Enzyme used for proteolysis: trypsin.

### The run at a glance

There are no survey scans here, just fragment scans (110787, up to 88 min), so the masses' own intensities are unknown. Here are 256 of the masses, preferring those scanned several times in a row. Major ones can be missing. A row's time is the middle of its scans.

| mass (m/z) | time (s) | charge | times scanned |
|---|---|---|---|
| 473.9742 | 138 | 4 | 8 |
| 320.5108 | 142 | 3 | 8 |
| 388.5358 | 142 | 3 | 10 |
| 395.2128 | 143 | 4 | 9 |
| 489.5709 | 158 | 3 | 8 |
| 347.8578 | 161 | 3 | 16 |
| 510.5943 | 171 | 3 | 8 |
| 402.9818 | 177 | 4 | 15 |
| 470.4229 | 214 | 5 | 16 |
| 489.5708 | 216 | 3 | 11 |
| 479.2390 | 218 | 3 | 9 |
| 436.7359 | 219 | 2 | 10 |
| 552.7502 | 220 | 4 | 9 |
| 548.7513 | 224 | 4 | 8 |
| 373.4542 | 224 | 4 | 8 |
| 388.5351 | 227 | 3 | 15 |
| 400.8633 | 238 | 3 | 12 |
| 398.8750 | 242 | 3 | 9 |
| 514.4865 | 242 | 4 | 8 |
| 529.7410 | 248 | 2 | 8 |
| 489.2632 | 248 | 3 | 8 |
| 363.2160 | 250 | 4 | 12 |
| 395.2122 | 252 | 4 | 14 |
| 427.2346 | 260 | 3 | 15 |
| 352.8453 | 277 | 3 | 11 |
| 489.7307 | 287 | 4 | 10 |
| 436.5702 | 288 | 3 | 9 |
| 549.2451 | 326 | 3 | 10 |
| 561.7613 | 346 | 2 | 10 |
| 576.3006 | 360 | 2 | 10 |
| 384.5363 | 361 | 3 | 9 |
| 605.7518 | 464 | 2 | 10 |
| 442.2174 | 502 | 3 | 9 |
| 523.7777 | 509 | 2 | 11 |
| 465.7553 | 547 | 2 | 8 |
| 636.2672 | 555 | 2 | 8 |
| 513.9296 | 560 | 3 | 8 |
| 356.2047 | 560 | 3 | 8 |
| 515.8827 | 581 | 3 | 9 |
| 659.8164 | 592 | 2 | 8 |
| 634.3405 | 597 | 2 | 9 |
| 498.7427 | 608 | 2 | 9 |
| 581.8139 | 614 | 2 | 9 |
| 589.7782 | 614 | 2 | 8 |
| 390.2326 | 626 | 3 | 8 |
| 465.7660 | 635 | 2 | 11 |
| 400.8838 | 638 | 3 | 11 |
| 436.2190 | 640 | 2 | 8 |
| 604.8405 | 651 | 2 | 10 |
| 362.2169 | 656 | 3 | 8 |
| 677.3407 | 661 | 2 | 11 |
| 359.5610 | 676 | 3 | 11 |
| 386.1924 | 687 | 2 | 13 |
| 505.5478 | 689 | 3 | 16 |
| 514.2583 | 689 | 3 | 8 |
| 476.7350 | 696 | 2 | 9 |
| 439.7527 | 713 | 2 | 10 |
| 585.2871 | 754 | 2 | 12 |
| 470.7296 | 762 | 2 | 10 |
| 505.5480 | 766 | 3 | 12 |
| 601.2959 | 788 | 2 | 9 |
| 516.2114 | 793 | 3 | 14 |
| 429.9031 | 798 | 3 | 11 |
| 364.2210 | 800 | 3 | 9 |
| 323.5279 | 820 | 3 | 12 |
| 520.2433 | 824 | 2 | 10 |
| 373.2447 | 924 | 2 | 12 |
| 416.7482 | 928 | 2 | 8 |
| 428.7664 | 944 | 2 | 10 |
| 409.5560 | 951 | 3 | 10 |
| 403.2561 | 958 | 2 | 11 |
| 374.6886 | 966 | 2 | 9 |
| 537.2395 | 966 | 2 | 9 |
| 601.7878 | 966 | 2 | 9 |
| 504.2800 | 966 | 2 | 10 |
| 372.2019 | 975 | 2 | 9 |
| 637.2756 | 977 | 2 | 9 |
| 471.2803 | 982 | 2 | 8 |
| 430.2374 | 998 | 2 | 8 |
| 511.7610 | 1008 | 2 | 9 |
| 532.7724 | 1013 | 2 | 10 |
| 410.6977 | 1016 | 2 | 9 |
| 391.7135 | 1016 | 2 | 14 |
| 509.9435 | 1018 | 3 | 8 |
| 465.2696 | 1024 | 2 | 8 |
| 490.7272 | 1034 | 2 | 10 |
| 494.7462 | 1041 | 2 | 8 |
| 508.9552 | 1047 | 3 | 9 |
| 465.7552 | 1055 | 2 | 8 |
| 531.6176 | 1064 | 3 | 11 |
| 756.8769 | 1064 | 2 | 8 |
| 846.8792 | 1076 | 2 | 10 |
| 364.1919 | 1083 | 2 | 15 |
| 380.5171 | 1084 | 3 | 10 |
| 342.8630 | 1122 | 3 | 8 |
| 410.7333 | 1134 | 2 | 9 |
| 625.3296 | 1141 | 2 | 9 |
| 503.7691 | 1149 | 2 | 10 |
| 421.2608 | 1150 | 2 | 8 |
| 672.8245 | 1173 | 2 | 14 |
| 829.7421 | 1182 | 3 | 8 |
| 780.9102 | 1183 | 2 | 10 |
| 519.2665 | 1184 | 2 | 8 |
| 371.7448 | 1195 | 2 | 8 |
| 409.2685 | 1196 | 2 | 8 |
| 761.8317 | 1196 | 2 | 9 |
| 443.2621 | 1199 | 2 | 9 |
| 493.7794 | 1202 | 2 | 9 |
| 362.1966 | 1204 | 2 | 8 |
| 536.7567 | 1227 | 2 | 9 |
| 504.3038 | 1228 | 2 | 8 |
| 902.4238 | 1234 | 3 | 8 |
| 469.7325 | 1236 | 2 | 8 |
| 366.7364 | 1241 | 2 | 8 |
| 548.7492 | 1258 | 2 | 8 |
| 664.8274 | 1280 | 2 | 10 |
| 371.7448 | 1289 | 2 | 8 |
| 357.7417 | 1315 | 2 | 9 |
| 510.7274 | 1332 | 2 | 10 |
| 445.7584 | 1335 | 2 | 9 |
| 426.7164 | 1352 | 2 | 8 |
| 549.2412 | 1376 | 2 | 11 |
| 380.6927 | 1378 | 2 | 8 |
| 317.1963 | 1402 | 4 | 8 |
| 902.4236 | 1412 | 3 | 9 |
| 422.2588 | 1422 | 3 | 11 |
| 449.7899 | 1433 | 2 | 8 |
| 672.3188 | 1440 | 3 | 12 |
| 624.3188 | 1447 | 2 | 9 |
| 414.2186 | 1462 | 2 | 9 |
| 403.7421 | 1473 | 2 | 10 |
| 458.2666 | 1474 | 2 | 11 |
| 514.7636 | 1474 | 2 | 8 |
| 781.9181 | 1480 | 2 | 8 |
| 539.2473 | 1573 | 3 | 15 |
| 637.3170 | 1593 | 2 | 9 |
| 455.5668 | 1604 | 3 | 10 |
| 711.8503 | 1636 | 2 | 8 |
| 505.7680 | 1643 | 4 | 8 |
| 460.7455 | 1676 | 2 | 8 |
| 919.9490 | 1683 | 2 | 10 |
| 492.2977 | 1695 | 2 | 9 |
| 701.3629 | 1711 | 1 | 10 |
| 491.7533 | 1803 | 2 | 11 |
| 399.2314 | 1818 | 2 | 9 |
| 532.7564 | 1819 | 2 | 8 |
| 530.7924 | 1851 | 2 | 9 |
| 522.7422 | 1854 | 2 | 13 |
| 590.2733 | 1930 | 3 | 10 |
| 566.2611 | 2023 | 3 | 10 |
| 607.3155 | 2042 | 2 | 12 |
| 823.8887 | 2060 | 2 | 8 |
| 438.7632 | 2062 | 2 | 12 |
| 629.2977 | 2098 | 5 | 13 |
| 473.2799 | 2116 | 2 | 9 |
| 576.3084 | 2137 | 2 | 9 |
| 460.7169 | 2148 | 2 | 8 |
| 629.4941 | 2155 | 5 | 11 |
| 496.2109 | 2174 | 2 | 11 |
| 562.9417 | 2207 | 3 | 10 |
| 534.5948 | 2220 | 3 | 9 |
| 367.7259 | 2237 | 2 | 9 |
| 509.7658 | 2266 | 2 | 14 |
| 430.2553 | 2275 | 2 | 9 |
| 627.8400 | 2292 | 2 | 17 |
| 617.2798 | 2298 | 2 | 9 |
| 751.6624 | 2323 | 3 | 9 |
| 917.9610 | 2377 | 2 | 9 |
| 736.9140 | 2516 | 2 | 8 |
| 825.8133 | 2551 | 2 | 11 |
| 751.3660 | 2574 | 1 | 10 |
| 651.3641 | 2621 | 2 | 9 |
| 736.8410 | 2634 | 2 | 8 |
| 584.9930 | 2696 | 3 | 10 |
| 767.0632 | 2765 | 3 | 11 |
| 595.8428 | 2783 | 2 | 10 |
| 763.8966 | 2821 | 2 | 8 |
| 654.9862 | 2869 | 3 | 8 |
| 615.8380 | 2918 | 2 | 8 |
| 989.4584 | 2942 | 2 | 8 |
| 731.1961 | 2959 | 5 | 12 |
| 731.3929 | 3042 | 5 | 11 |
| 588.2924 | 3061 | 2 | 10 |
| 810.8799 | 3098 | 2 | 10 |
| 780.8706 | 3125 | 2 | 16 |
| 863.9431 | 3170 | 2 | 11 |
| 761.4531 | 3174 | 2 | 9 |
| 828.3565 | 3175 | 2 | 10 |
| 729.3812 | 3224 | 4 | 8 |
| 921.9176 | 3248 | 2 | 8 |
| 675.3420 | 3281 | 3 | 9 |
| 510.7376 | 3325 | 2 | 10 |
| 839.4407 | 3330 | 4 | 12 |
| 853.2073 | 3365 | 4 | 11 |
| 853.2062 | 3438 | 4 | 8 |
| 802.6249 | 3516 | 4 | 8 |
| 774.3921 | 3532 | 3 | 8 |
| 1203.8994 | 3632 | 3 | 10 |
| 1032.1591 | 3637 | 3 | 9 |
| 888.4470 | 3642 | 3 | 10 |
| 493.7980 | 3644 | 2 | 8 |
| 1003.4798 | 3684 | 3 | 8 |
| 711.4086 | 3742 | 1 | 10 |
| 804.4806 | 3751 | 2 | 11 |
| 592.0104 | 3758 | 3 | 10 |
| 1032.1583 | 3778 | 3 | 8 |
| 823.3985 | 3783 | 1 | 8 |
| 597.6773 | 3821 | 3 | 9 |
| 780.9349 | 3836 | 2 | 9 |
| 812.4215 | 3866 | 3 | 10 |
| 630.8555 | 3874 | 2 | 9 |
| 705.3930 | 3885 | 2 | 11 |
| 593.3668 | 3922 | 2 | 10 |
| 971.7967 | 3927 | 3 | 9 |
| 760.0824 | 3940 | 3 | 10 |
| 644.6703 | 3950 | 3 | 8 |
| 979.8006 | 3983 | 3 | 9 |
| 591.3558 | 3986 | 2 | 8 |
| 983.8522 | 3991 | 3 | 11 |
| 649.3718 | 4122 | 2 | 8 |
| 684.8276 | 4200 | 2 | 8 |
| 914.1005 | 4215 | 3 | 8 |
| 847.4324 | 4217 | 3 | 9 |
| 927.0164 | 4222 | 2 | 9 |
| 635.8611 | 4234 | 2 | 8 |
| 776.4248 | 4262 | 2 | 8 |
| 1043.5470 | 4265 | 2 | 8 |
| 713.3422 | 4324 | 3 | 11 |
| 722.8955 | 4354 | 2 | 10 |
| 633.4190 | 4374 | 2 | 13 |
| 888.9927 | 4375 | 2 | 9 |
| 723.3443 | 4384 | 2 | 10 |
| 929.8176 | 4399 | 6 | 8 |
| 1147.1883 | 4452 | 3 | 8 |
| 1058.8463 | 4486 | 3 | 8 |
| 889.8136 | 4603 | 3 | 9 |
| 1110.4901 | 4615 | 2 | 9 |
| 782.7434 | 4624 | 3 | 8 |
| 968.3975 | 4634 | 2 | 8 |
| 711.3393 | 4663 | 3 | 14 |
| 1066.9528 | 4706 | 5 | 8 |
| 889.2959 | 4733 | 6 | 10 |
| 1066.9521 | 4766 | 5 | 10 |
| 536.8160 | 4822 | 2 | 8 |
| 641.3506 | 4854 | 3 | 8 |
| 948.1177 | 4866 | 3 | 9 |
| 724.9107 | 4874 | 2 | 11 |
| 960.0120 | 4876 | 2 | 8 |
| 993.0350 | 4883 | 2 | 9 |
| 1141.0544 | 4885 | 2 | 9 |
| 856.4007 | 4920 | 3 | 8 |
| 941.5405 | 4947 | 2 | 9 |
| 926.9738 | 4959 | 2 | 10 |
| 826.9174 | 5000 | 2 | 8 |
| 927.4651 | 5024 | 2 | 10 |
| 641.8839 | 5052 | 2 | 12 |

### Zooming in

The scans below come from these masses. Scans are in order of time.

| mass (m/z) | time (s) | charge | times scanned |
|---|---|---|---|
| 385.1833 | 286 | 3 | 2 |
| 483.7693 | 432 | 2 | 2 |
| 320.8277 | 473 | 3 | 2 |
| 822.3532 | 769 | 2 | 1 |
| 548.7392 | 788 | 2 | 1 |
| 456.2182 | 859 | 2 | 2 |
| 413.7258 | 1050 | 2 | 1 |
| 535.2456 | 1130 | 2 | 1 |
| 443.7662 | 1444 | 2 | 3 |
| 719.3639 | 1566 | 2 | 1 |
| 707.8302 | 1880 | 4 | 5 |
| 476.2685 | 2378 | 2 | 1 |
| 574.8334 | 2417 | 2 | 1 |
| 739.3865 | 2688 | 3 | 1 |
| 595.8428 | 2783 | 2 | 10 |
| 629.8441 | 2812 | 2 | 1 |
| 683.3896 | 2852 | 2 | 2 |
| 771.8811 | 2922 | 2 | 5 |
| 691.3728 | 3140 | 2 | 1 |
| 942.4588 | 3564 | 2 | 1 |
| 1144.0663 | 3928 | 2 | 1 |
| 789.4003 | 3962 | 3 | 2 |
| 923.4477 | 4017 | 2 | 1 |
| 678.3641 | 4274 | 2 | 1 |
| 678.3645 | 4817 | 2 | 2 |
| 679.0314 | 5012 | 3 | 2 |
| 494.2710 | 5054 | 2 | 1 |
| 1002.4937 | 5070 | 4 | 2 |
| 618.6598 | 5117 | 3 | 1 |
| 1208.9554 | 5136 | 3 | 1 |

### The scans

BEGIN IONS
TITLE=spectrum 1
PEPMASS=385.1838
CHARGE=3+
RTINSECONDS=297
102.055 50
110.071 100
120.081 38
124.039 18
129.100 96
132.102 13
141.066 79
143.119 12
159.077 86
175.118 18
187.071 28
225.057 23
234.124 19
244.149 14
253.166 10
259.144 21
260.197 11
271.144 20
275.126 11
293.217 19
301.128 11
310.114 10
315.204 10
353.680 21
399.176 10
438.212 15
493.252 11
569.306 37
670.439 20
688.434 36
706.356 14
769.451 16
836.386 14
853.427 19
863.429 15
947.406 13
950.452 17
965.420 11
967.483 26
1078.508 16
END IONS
Plausible peptides:
1) GENFTETDIK: 90%
Peak identities: y2 +IK = 260.197; y6 = 706.356; y6 2+ = 353.680; y7 +F = 853.427; y8 +N = 967.483; b2 +GE = 187.071; y8-NH3 = 950.452; y9-H2O = 1078.508; a2 = 159.077; immonium E = 102.055; immonium F = 120.081

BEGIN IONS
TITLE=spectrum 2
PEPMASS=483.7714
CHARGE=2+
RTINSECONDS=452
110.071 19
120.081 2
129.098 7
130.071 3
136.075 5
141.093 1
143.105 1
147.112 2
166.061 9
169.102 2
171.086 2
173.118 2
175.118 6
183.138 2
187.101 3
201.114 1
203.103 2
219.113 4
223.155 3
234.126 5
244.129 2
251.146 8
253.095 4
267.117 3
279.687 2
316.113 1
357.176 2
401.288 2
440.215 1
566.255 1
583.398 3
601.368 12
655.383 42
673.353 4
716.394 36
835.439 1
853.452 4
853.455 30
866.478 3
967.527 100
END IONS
Plausible peptides:
1) IHDAELLR: 99%
Peak identities: y1 +R = 175.118; y3 +LL = 401.288; y5 +AE = 601.368; y6 +D = 716.394; y7 +H = 853.452; b2 +IH = 251.146; b4 2+ +DA = 219.113; b5 +E = 566.255; y7-H2O = 835.439; a2 = 223.155; internal DAE = 316.113; immonium H = 110.071

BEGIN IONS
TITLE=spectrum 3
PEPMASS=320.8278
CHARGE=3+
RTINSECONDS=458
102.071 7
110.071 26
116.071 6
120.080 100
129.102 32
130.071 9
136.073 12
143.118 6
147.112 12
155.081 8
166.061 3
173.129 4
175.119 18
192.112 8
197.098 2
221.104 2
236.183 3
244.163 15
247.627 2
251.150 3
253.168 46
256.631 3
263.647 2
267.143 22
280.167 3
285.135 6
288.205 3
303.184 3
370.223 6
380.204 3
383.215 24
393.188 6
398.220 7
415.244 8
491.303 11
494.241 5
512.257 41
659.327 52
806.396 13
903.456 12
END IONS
Plausible peptides:
1) GPFFEHAR: 99%
Peak identities: y1 +R = 175.119; y3 +HA = 383.215; y3 2+ = 192.112; y4 +E = 512.257; y4 2+ = 256.631; y5 +F = 659.327; y6 +F = 806.396; y7 +P = 903.456; b2 +GP = 155.081; y4-H2O = 494.241; y4-H2O 2+ = 247.627; immonium H = 110.071; immonium F = 120.080

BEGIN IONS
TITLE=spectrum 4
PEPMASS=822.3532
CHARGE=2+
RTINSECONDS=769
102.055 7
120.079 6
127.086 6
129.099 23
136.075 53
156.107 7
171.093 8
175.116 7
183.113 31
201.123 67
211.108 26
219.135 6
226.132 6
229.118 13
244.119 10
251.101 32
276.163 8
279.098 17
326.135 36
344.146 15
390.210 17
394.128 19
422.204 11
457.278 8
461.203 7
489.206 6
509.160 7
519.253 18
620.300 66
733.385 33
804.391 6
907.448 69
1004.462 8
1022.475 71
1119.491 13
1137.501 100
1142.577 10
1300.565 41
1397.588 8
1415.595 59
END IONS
Plausible peptides:
1) EVDYDDSSITENTR: 99%
Peak identities: y2 +TR = 276.163; y3 +N = 390.210; y4 +E = 519.253; y5 +T = 620.300; y6 +I = 733.385; y8 +SS = 907.448; y9 +D = 1022.475; y10 +D = 1137.501; y11 +Y = 1300.565; y12 +D = 1415.595; b2 +EV = 229.118; b3 +D = 344.146; y9-H2O = 1004.462; y10-H2O = 1119.491; y12-H2O = 1397.588; b2-H2O = 211.108; b3-H2O = 326.135; a1 = 102.055; a2 = 201.123; internal DY-CO = 251.101; internal DY = 279.098; immonium Y = 136.075

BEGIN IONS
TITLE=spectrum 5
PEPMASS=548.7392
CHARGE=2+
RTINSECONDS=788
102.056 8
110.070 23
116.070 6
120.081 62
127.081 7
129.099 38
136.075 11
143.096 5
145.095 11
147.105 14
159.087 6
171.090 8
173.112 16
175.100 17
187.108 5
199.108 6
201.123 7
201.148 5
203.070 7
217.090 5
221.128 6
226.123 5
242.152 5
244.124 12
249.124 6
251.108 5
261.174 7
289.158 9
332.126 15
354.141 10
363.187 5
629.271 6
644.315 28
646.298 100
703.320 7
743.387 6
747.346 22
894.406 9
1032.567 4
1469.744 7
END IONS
Plausible peptides:
1) DSFTPMENR: 99%
Peak identities: y2 +NR = 289.158; y5 +PME = 646.298; y6 +T = 747.346; y7 +F = 894.406; y5-NH3 = 629.271; b3-H2O = 332.126; internal TP = 199.108; internal FT-CO = 221.128; internal FT = 249.124; immonium E = 102.056; immonium F = 120.081

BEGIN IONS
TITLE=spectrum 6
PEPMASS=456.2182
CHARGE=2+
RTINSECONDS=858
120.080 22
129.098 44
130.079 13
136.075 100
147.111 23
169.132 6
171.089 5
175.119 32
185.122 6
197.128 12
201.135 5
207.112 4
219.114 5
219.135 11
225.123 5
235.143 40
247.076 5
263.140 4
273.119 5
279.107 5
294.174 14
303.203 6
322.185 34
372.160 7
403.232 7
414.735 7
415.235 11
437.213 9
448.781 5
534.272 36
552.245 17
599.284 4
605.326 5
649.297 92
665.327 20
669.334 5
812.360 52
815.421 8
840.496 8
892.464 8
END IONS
Plausible peptides:
1) VYDMIDR: 99%
Peak identities: y1 +R = 175.119; y3 +ID = 403.232; y4 +M = 534.272; y5 +D = 649.297; y6 +Y = 812.360; b2 +VY = 263.140; y2-NH3 = 273.119; a2 = 235.143; internal DM = 247.076; immonium Y = 136.075

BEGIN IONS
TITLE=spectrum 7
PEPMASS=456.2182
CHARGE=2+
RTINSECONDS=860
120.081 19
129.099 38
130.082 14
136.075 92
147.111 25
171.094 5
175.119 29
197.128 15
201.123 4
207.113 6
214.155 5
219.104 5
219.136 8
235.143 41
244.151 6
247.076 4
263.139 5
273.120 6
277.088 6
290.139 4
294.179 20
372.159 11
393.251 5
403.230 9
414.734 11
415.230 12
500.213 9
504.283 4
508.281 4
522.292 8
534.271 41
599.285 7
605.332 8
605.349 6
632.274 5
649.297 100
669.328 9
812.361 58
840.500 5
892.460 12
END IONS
The same precursor as scan 6 and at about the same time. Recurring here: that scan's b2, y1, y3, y4, y5 and y6.
Plausible peptides:
1) VYDMIDR: 99%
Peak identities: y1 +R = 175.119; y3 +ID = 403.230; y4 +M = 534.271; y5 +D = 649.297; y6 +Y = 812.361; b2 +VY = 263.139; y2-NH3 = 273.120; y5-NH3 = 632.274; a2 = 235.143; internal DM = 247.076; immonium Y = 136.075

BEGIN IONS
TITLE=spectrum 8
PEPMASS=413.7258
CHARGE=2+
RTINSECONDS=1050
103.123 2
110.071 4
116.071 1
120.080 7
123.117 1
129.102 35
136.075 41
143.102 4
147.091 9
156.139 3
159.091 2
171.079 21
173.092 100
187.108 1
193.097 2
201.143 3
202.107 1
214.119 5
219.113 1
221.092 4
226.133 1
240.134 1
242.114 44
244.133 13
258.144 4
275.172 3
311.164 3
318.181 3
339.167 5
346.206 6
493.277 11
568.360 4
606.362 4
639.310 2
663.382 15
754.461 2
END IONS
Plausible peptides:
1) YGIFAQK: 99%
Peak identities: y2 +QK = 275.172; y3 +A = 346.206; y4 +F = 493.277; y5 +I = 606.362; y6 +G = 663.382; b2 +YG = 221.092; y1-H2O = 129.102; y2-NH3 = 258.144; a2 = 193.097; internal GIF = 318.181; immonium F = 120.080; immonium Y = 136.075

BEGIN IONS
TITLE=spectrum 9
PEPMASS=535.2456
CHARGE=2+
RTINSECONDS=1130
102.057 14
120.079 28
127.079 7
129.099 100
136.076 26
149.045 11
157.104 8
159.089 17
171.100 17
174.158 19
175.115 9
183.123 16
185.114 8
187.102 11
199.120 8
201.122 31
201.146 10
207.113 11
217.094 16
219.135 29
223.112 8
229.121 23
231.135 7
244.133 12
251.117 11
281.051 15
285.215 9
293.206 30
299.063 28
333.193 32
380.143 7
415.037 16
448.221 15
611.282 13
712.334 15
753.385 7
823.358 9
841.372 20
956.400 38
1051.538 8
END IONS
Plausible peptides:
1) LDETYDWK: 99%
Peak identities: y2 +WK = 333.193; y3 +D = 448.221; y4 +Y = 611.282; y5 +T = 712.334; y6 +E = 841.372; y7 +D = 956.400; b2 +LD = 229.121; y6-H2O = 823.358; a2 = 201.122; immonium E = 102.057; immonium Y = 136.076; immonium W = 159.089

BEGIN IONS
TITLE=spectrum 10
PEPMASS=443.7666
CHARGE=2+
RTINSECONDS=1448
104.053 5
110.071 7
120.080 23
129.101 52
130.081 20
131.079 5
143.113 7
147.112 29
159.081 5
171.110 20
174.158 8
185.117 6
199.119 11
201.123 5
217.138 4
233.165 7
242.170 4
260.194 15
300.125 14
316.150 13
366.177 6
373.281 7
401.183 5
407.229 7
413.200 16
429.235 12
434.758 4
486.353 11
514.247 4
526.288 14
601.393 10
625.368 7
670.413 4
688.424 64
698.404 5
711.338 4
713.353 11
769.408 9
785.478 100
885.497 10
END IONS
Plausible peptides:
1) TPSDILLK: 99%
Peak identities: y1 +K = 147.112; y2 +L = 260.194; y3 +L = 373.281; y5 +DI = 601.393; y6 +S = 688.424; y7 +P = 785.478; b5 = 514.247; y1-H2O = 129.101; y6-H2O = 670.413; a2 = 171.110; precursor-H2O 2+ = 434.758; internal SDI = 316.150; internal PSDI = 413.200; internal SDIL = 429.235; internal PSDIL = 526.288

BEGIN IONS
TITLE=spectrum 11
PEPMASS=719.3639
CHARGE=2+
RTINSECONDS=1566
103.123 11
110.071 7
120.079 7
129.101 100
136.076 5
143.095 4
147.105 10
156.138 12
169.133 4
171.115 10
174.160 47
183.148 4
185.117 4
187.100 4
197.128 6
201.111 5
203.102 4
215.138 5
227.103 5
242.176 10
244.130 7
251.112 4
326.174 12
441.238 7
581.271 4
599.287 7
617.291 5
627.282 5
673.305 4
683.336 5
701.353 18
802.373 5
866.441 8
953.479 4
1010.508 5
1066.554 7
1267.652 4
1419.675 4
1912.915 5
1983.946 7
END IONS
Plausible peptides: none found

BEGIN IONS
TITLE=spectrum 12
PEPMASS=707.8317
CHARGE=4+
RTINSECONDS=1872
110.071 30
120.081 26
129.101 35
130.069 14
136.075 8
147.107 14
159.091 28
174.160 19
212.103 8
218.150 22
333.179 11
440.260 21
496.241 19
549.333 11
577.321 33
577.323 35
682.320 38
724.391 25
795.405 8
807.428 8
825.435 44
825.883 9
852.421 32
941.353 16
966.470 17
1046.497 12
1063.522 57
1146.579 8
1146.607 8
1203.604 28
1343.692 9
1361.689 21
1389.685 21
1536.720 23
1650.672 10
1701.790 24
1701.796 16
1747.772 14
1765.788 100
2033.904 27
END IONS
Plausible peptides:
1) RPSVHFTPSHGWM[Oxidation]NDPNGLWYDAK: 95%
Peak identities: y2 +AK = 218.150; y3 +D = 333.179; y4 +Y = 496.241; y5 +W = 682.320; y6 +L = 795.405; y7 +G = 852.421; y8 +N = 966.470; y9 +P = 1063.522; b4 = 440.260; b5 +H = 577.321; b6 +F = 724.391; b7 +T = 825.435; b10 +PSH = 1146.579; b11 +G = 1203.604; b12 +W = 1389.685; b13 +M[Oxidation] = 1536.720; b14 2+ +N = 825.883; b15 +D = 1765.788; b18 +PNG = 2033.904; y1-H2O = 129.101; y9-NH3 = 1046.497; b7-H2O = 807.428; b15-CH4SO = 1701.790; b15-H2O = 1747.772; a12 = 1361.689; internal PN = 212.103; immonium H = 110.071; immonium F = 120.081; immonium Y = 136.075; immonium W = 159.091

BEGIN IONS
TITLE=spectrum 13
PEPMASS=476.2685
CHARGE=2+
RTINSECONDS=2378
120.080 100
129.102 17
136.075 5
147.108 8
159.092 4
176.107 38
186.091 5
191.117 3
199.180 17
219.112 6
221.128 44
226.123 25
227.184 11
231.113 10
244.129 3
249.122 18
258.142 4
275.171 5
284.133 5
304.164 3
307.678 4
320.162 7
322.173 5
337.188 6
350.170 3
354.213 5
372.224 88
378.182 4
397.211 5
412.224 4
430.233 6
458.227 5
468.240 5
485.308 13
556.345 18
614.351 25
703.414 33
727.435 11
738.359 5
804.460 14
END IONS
Plausible peptides:
1) FTFALPQK: 99%
Peak identities: y2 +QK = 275.171; y3 +P = 372.224; y4 +L = 485.308; y5 +A = 556.345; y6 +F = 703.414; y7 +T = 804.460; b2 +FT = 249.122; y1-H2O = 129.102; y2-NH3 = 258.142; y3-H2O = 354.213; b2-H2O = 231.113; b3-H2O = 378.182; a2 = 221.128; internal FA-CO = 191.117; internal FA = 219.112; internal TFA = 320.162; immonium F = 120.080

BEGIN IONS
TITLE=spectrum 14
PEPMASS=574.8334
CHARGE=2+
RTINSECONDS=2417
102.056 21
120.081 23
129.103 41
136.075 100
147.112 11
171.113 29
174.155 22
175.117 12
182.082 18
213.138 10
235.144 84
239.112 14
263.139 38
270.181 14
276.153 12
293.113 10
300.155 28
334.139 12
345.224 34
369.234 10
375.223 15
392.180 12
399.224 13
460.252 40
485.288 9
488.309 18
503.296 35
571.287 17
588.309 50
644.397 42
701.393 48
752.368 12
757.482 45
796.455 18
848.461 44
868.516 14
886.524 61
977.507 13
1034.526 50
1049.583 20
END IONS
Plausible peptides:
1) VYEIGVLVEK: 99%
Peak identities: y1 +K = 147.112; y2 +E = 276.153; y3 +V = 375.223; y4 +L = 488.309; y6 +GV = 644.397; y7 +I = 757.482; y8 +E = 886.524; y9 +Y = 1049.583; b2 +VY = 263.139; b3 +E = 392.180; y1-H2O = 129.103; y8-H2O = 868.516; a2 = 235.144; internal IG = 171.113; internal IGV = 270.181; internal YE = 293.113; internal EIG = 300.155; internal EIGV = 399.224; immonium E = 102.056; immonium Y = 136.075

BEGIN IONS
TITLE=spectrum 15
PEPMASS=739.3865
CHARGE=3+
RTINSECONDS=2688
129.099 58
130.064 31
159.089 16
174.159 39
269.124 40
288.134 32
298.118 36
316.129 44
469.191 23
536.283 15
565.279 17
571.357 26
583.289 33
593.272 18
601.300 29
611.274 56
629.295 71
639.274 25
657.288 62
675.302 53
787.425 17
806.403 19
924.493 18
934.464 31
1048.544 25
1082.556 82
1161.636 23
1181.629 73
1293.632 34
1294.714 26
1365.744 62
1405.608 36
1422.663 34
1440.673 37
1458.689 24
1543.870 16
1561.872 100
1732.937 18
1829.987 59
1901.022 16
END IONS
Plausible peptides:
1) EWAPGNPVAIVGTHTDSPVLR: 99%
Peak identities: y5 = 571.357; y7 +TD = 787.425; y8 +H = 924.493; y10 +GT = 1082.556; y11 +V = 1181.629; y12 +I = 1294.714; y13 +A = 1365.744; y15 +PV = 1561.872; y17 +GN = 1732.937; y18 +P = 1829.987; y19 +A = 1901.022; b2 +EW = 316.129; y15-H2O = 1543.870; b2-H2O = 298.118; a2 = 288.134; internal PGN = 269.124; internal PGNPVA = 536.283; immonium W = 159.089

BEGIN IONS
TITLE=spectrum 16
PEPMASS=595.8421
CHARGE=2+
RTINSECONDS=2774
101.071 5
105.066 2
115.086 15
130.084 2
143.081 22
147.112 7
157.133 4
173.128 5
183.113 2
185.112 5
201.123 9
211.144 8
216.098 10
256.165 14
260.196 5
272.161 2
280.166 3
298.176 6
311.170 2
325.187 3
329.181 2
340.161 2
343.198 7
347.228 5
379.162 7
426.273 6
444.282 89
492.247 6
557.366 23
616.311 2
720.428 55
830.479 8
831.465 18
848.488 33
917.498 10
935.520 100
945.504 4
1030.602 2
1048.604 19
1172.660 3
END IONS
Plausible peptides:
1) AALSQYLP[Oxidation]ALK: 55%
Peak identities: y1 +K = 147.112; y2 +L = 260.196; y4 +P[Oxidation]A = 444.282; y5 +L = 557.366; y6 +Y = 720.428; y7 +Q = 848.488; y8 +S = 935.520; y9 +L = 1048.604; b2 +AA = 143.081; b3 +L = 256.165; b4 +S = 343.198; y1-NH3 = 130.084; y4-H2O = 426.273; y7-NH3 = 831.465; y9-H2O = 1030.602; b4-H2O = 325.187; b6-H2O = 616.311; a2 = 115.086; internal LS-CO = 173.128; internal LS-H2O = 183.113; internal LS = 201.123; internal SQ = 216.098; internal ALS = 272.161; internal LP[Oxidation]A = 298.176; internal LSQ-H2O = 311.170; internal LSQ = 329.181; internal SQY = 379.162; internal LSQY = 492.247; immonium Q = 101.071

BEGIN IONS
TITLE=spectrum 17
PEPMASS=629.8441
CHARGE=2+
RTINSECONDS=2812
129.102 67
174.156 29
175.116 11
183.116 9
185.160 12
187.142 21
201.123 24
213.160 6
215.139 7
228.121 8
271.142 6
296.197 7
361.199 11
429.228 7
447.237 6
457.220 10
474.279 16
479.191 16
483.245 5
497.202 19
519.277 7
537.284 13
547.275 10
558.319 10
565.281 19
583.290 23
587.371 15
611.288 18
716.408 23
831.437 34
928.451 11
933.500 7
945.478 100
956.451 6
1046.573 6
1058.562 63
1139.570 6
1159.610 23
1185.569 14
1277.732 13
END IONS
Plausible peptides:
1) VTINDEILWR: 99%
Peak identities: y1 +R = 175.116; y2 +W = 361.199; y3 +L = 474.279; y4 +I = 587.371; y5 +E = 716.408; y6 +D = 831.437; y7 +N = 945.478; y8 +I = 1058.562; y9 +T = 1159.610; b2 +VT = 201.123; y7-NH3 = 928.451; b2-H2O = 183.116; b3-H2O = 296.197; internal TI-CO = 187.142; internal TI = 215.139

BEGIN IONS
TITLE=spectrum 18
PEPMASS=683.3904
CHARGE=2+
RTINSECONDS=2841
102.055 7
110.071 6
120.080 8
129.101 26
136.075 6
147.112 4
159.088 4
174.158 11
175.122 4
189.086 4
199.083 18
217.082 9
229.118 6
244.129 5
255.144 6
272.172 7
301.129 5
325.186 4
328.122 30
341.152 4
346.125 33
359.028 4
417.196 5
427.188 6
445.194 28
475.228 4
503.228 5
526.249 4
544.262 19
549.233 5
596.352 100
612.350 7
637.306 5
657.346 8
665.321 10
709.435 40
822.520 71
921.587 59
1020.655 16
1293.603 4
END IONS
Plausible peptides:
1) DTEVVLIPAGVPR: 99%
Peak identities: y2 +PR = 272.172; y6 = 596.352; y7 +I = 709.435; y8 +L = 822.520; y9 +V = 921.587; y10 +V = 1020.655; b2 +DT = 217.082; b3 +E = 346.125; b4 +V = 445.194; b5 +V = 544.262; b6 +L = 657.346; y2-NH3 = 255.144; b5-H2O = 526.249; a2 = 189.086; a4 = 417.196; internal EV = 229.118; internal PAGV = 325.186; immonium E = 102.055

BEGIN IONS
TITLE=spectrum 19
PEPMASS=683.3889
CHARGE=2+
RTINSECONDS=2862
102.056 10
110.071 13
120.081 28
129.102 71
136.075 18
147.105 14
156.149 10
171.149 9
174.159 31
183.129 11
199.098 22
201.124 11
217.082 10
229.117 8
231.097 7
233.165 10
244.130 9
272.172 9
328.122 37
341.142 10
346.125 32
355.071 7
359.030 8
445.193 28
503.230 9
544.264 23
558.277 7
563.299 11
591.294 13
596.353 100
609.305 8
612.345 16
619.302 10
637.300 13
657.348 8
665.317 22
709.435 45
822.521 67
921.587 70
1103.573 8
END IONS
Same precursor as scan 18 and at about the same time. Shared peaks include scan 18's b4, b5, b6, y2, y6, y7, y8 and y9.
Plausible peptides:
1) DTEVVLIPAGVPR: 99%
Peak identities: y2 +PR = 272.172; y6 = 596.353; y7 +I = 709.435; y8 +L = 822.521; y9 +V = 921.587; b2 +DT = 217.082; b3 +E = 346.125; b4 +V = 445.193; b5 +V = 544.264; b6 +L = 657.348; internal EV-CO = 201.124; internal EV = 229.117; internal TE = 231.097; immonium E = 102.056

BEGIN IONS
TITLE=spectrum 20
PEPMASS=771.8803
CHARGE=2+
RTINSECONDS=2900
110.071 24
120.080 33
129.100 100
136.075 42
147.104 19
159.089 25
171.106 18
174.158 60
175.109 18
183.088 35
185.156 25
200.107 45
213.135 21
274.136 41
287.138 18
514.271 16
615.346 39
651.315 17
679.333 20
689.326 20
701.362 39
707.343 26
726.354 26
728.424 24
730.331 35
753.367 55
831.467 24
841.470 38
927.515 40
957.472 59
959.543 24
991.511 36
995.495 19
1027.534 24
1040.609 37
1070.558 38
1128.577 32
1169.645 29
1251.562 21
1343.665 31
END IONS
Plausible peptides:
1) AQSWINLGEYYAK: 90%
Peak identities: y6 = 730.331; y8 +NL = 957.472; y9 +I = 1070.558; y11 +SW = 1343.665; b3 +AQS = 287.138; immonium Y = 136.075; immonium W = 159.089

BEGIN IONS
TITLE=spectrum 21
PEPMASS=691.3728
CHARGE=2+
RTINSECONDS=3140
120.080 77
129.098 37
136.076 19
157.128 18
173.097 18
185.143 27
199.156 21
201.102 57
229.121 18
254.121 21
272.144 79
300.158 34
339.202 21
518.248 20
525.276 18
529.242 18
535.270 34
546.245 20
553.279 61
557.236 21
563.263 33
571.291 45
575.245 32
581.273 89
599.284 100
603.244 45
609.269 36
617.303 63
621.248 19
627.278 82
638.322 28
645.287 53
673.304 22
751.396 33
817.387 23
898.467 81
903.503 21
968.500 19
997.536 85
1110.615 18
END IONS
Plausible peptides:
1) EAAIVFINDYVK: 80%
Peak identities: y5 = 638.322; y6 +I = 751.396; y7 +F = 898.467; y8 +V = 997.536; y9 +I = 1110.615; immonium F = 120.080; immonium Y = 136.076

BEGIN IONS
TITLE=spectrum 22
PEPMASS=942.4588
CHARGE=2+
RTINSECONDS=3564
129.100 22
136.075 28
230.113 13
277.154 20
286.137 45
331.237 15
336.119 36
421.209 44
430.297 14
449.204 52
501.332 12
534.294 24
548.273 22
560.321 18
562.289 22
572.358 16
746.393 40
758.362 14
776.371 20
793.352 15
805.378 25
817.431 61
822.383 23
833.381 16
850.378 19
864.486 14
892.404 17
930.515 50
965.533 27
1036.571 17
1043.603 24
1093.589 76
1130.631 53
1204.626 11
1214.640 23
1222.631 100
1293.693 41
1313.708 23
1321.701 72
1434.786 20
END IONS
Plausible peptides:
1) ASTDSEYSLLAWTNVAR: 90%
Peak identities: y6 = 746.393; y7 +A = 817.431; y8 +L = 930.515; y9 +L = 1043.603; y10 +S = 1130.631; y11 +Y = 1293.693; immonium Y = 136.075

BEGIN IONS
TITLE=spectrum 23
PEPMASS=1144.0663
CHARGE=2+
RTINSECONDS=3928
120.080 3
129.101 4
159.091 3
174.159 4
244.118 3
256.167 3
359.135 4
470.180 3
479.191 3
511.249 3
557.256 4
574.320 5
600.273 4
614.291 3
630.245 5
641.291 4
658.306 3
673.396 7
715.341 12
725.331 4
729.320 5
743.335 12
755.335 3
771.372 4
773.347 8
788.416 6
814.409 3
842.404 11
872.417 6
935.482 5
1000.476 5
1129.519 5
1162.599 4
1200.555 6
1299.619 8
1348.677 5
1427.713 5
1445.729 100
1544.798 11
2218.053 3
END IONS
Plausible peptides:
1) AAIEDGWVPGENLFDVQEAVK: 99%
Peak identities: y5 = 574.320; y6 +V = 673.396; y7 +D = 788.416; y8 +F = 935.482; y12 = 1348.677; y13 +P = 1445.729; y14 +V = 1544.798; b3 +AAI = 256.167; b6 +EDG = 557.256; b7 +W = 743.335; b8 +V = 842.404; y1-H2O = 129.101; y13-H2O = 1427.713; b7-H2O = 725.331; a7 = 715.341; a8 = 814.409; internal DGW = 359.135; internal PGENL = 511.249; immonium F = 120.080; immonium W = 159.091

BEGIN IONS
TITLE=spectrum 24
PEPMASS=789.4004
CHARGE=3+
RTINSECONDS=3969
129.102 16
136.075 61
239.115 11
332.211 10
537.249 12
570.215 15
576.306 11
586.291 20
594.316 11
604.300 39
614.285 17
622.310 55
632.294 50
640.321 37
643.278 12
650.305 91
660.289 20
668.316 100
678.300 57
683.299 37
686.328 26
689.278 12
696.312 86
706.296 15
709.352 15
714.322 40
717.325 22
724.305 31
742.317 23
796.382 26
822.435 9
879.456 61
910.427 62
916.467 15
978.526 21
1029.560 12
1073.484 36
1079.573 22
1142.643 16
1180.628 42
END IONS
Plausible peptides:
1) THDTDILNYLTTVGLFDDGKK: 99%
Peak identities: y6 = 709.352; y7 +L = 822.435; y8 +G = 879.456; y9 +V = 978.526; y10 +T = 1079.573; y11 +T = 1180.628; b2 +TH = 239.115; b5 +DTD = 570.215; b6 +I = 683.299; b7 +L = 796.382; b8 +N = 910.427; b9 +Y = 1073.484; b9 2+ = 537.249; y1-H2O = 129.102; b12-NH3 2+ = 686.328; immonium Y = 136.075

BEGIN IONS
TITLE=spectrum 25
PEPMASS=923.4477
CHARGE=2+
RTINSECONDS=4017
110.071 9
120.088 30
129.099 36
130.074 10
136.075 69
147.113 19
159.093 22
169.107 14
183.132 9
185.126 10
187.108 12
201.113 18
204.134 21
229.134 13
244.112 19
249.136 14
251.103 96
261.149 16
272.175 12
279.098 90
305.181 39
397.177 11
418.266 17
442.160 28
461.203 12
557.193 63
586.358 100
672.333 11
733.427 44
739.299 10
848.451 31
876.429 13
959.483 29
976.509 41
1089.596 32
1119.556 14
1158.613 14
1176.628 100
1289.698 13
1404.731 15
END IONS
Plausible peptides:
1) DYYDISIQDFPALTGK: 99%
Peak identities: y1 +K = 147.113; y2 +G = 204.134; y3 +T = 305.181; y4 +L = 418.266; y6 +PA = 586.358; y7 +F = 733.427; y8 +D = 848.451; y9 +Q = 976.509; y10 +I = 1089.596; y11 +S = 1176.628; y12 +I = 1289.698; y13 +D = 1404.731; b2 +DY = 279.098; b3 +Y = 442.160; b4 +D = 557.193; y2-NH3 = 187.108; y9-NH3 = 959.483; y11-H2O = 1158.613; b6-H2O = 739.299; a2 = 251.103; immonium Y = 136.075

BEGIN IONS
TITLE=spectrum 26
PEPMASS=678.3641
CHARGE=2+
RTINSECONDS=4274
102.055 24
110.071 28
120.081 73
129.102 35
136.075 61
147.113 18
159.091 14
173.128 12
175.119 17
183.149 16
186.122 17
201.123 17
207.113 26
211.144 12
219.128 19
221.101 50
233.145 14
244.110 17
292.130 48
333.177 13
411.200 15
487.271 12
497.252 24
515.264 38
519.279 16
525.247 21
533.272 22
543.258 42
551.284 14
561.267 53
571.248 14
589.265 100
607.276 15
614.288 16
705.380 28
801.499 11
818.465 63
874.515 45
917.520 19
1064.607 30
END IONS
Plausible peptides:
1) YGAFVISVSVDAK: 99%
Peak identities: y1 +K = 147.113; y3 +DA = 333.177; y5 +SV = 519.279; y7 +SV = 705.380; y8 +I = 818.465; y10 +FV = 1064.607; b3 +YGA = 292.130; y1-H2O = 129.102; y2-NH3 = 201.123; immonium F = 120.081; immonium Y = 136.075

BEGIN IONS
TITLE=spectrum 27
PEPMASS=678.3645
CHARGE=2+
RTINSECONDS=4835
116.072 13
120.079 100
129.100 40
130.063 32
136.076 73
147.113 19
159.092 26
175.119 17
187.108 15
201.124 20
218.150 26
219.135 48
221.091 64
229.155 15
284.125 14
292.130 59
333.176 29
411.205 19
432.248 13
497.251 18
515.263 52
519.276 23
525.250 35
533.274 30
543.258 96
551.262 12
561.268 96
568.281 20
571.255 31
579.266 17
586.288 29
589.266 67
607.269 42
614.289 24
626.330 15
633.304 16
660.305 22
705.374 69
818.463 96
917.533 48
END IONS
The same precursor as scan 26, but 9 min later. The peaks in common include that scan's b3, y1, y3, y5, y7 and y8.
Plausible peptides:
1) YGAFVISVSVDAK: 99%
Peak identities: y1 +K = 147.113; y2 +A = 218.150; y3 +D = 333.176; y4 +V = 432.248; y5 +S = 519.276; y7 +SV = 705.374; y8 +I = 818.463; y9 +V = 917.533; b2 +YG = 221.091; b3 +A = 292.130; y2-NH3 = 201.124; internal SV = 187.108; immonium F = 120.079; immonium Y = 136.076

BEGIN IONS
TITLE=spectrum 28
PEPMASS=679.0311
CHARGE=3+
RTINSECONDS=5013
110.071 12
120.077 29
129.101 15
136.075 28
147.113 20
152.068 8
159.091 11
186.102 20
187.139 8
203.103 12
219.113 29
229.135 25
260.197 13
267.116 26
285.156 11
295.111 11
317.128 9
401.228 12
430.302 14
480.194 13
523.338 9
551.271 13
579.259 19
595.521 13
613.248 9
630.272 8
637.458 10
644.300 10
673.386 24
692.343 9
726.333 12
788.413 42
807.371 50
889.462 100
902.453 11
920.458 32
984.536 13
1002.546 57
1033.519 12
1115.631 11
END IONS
Plausible peptides:
1) YMGQVLDILLTDNEGIIK: 99%
Peak identities: y1 +K = 147.113; y2 +I = 260.197; y4 +GI = 430.302; y6 +NE = 673.386; y7 +D = 788.413; y8 +T = 889.462; y9 +L = 1002.546; y10 +L = 1115.631; b2 +YM = 295.111; b4 +GQ = 480.194; b5 +V = 579.259; b6 +L = 692.343; b7 +D = 807.371; b8 +I = 920.458; y1-H2O = 129.101; y9-H2O = 984.536; a2 = 267.116; internal GQV = 285.156; internal MGQ = 317.128; immonium Y = 136.075

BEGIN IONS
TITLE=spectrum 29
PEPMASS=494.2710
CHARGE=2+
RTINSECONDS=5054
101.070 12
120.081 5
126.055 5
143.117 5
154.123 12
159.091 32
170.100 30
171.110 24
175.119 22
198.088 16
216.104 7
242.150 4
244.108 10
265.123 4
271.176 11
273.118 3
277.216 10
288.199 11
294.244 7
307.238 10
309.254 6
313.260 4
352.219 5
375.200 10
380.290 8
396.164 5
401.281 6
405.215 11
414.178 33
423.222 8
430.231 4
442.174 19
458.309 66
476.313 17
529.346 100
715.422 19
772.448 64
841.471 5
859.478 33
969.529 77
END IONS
Plausible peptides:
1) QSGWAGILR: 99%
Peak identities: y1 +R = 175.119; y2 +L = 288.199; y3 +I = 401.281; y4 +G = 458.309; y5 +A = 529.346; y6 +W = 715.422; y7 +G = 772.448; y8 +S = 859.478; b3 +QSG = 273.118; y2-NH3 = 271.176; y8-H2O = 841.471; b2-H2O = 198.088; b4-NH3 = 442.174; a1 = 101.070; internal AGI = 242.150; internal GW = 244.108; immonium W = 159.091

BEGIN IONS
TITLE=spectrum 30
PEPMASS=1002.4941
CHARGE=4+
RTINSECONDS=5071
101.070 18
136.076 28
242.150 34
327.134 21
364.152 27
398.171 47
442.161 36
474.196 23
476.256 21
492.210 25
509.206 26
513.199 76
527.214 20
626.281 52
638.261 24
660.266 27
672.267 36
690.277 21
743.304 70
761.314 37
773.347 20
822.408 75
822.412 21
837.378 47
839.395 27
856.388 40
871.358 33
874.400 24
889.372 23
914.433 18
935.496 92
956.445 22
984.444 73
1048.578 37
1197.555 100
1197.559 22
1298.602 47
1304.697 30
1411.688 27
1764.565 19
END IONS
Plausible peptides:
1) IGHSVEAQILQQLEVDYIDESEVLTPADWSEHIDK: 60%
Peak identities: y7 = 914.433; y10 +PAD = 1197.555; y11 +T = 1298.602; y12 +L = 1411.688; b8 = 822.412; b9 +I = 935.496; b10 +L = 1048.578; b12 +QQ = 1304.697; immonium Q = 101.070; immonium Y = 136.076

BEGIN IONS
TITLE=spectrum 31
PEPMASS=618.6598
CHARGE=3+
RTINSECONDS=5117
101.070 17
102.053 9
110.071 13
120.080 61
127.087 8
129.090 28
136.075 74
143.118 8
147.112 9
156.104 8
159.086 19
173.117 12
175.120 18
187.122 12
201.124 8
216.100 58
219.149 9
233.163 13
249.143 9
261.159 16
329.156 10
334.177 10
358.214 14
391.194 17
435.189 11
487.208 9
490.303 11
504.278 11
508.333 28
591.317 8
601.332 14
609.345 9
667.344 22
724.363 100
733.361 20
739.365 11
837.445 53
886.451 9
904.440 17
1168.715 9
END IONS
Plausible peptides:
1) VFQTELDAILGYISER: 90%
Peak identities: y1 +R = 175.120; y3 +SE = 391.194; y4 +I = 504.278; y5 +Y = 667.344; y5 2+ = 334.177; y6 +G = 724.363; y7 +L = 837.445; b8 = 904.440; a2 = 219.149; internal IS = 201.124; immonium Q = 101.070; immonium F = 120.080; immonium Y = 136.075

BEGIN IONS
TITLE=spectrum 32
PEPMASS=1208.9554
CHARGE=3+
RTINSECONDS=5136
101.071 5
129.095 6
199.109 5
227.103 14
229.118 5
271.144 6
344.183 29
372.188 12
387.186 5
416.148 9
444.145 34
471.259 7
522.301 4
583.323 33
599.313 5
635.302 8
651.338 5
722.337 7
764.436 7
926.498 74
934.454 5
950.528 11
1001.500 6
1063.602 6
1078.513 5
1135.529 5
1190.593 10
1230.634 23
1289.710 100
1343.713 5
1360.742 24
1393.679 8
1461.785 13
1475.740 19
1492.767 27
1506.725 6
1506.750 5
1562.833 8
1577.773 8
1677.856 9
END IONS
Plausible peptides:
1) GSQVVGAGM[Oxidation]VVNDYLAVTGLDTTAPELSVIESIFR: 90%
Peak identities: y4 = 522.301; y5 +E = 651.338; y6 +I = 764.436; y8 +SV = 950.528; y9 +L = 1063.602; y11 +PE = 1289.710; y12 +A = 1360.742; y13 +T = 1461.785; y14 +T = 1562.833; y15 +D = 1677.856; b4 = 372.188; b5 +V = 471.259; b7 +GA = 599.313; b11 = 1001.500; b15 = 1506.725; b16 +A = 1577.773; y12-NH3 = 1343.713; internal PE-CO = 199.109; internal PE = 227.103; internal LD = 229.118; internal TGLD = 387.186; immonium Q = 101.071

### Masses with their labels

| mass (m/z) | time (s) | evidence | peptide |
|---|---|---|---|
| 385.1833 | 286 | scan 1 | GENFTETDIK |
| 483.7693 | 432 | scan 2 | IHDAELLR |
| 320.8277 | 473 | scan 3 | GPFFEHAR |
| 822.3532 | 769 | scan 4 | EVDYDDSSITENTR |
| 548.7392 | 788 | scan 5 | DSFTPMENR |
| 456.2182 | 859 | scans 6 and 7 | VYDMIDR |
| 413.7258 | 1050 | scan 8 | YGIFAQK |
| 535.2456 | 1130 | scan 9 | LDETYDWK |
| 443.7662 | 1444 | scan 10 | TPSDILLK |
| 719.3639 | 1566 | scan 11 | unlabelled |
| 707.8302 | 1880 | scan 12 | RPSVHFTPSHGWM[Oxidation]NDPNGLWYDAK |
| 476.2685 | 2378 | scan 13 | FTFALPQK |
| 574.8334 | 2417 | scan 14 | VYEIGVLVEK |
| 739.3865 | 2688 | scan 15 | EWAPGNPVAIVGTHTDSPVLR |
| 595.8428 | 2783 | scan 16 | AALSQYLP[Oxidation]ALK (uncertain) |
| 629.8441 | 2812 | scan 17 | VTINDEILWR |
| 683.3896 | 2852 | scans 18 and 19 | DTEVVLIPAGVPR |
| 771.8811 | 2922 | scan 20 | AQSWINLGEYYAK |
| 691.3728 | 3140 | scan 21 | EAAIVFINDYVK (uncertain) |
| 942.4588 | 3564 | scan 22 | ASTDSEYSLLAWTNVAR |
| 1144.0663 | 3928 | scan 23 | AAIEDGWVPGENLFDVQEAVK |
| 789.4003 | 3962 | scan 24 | THDTDILNYLTTVGLFDDGKK |
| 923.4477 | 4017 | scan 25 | DYYDISIQDFPALTGK |
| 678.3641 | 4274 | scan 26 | YGAFVISVSVDAK |
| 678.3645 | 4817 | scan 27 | YGAFVISVSVDAK |
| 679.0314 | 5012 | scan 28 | YMGQVLDILLTDNEGIIK |
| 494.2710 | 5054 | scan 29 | QSGWAGILR |
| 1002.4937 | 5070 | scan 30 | IGHSVEAQILQQLEVDYIDESEVLTPADWSEHIDK (uncertain) |
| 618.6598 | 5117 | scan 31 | VFQTELDAILGYISER |
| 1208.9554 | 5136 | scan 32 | GSQVVGAGM[Oxidation]VVNDYLAVTGLDTTAPELSVIESIFR |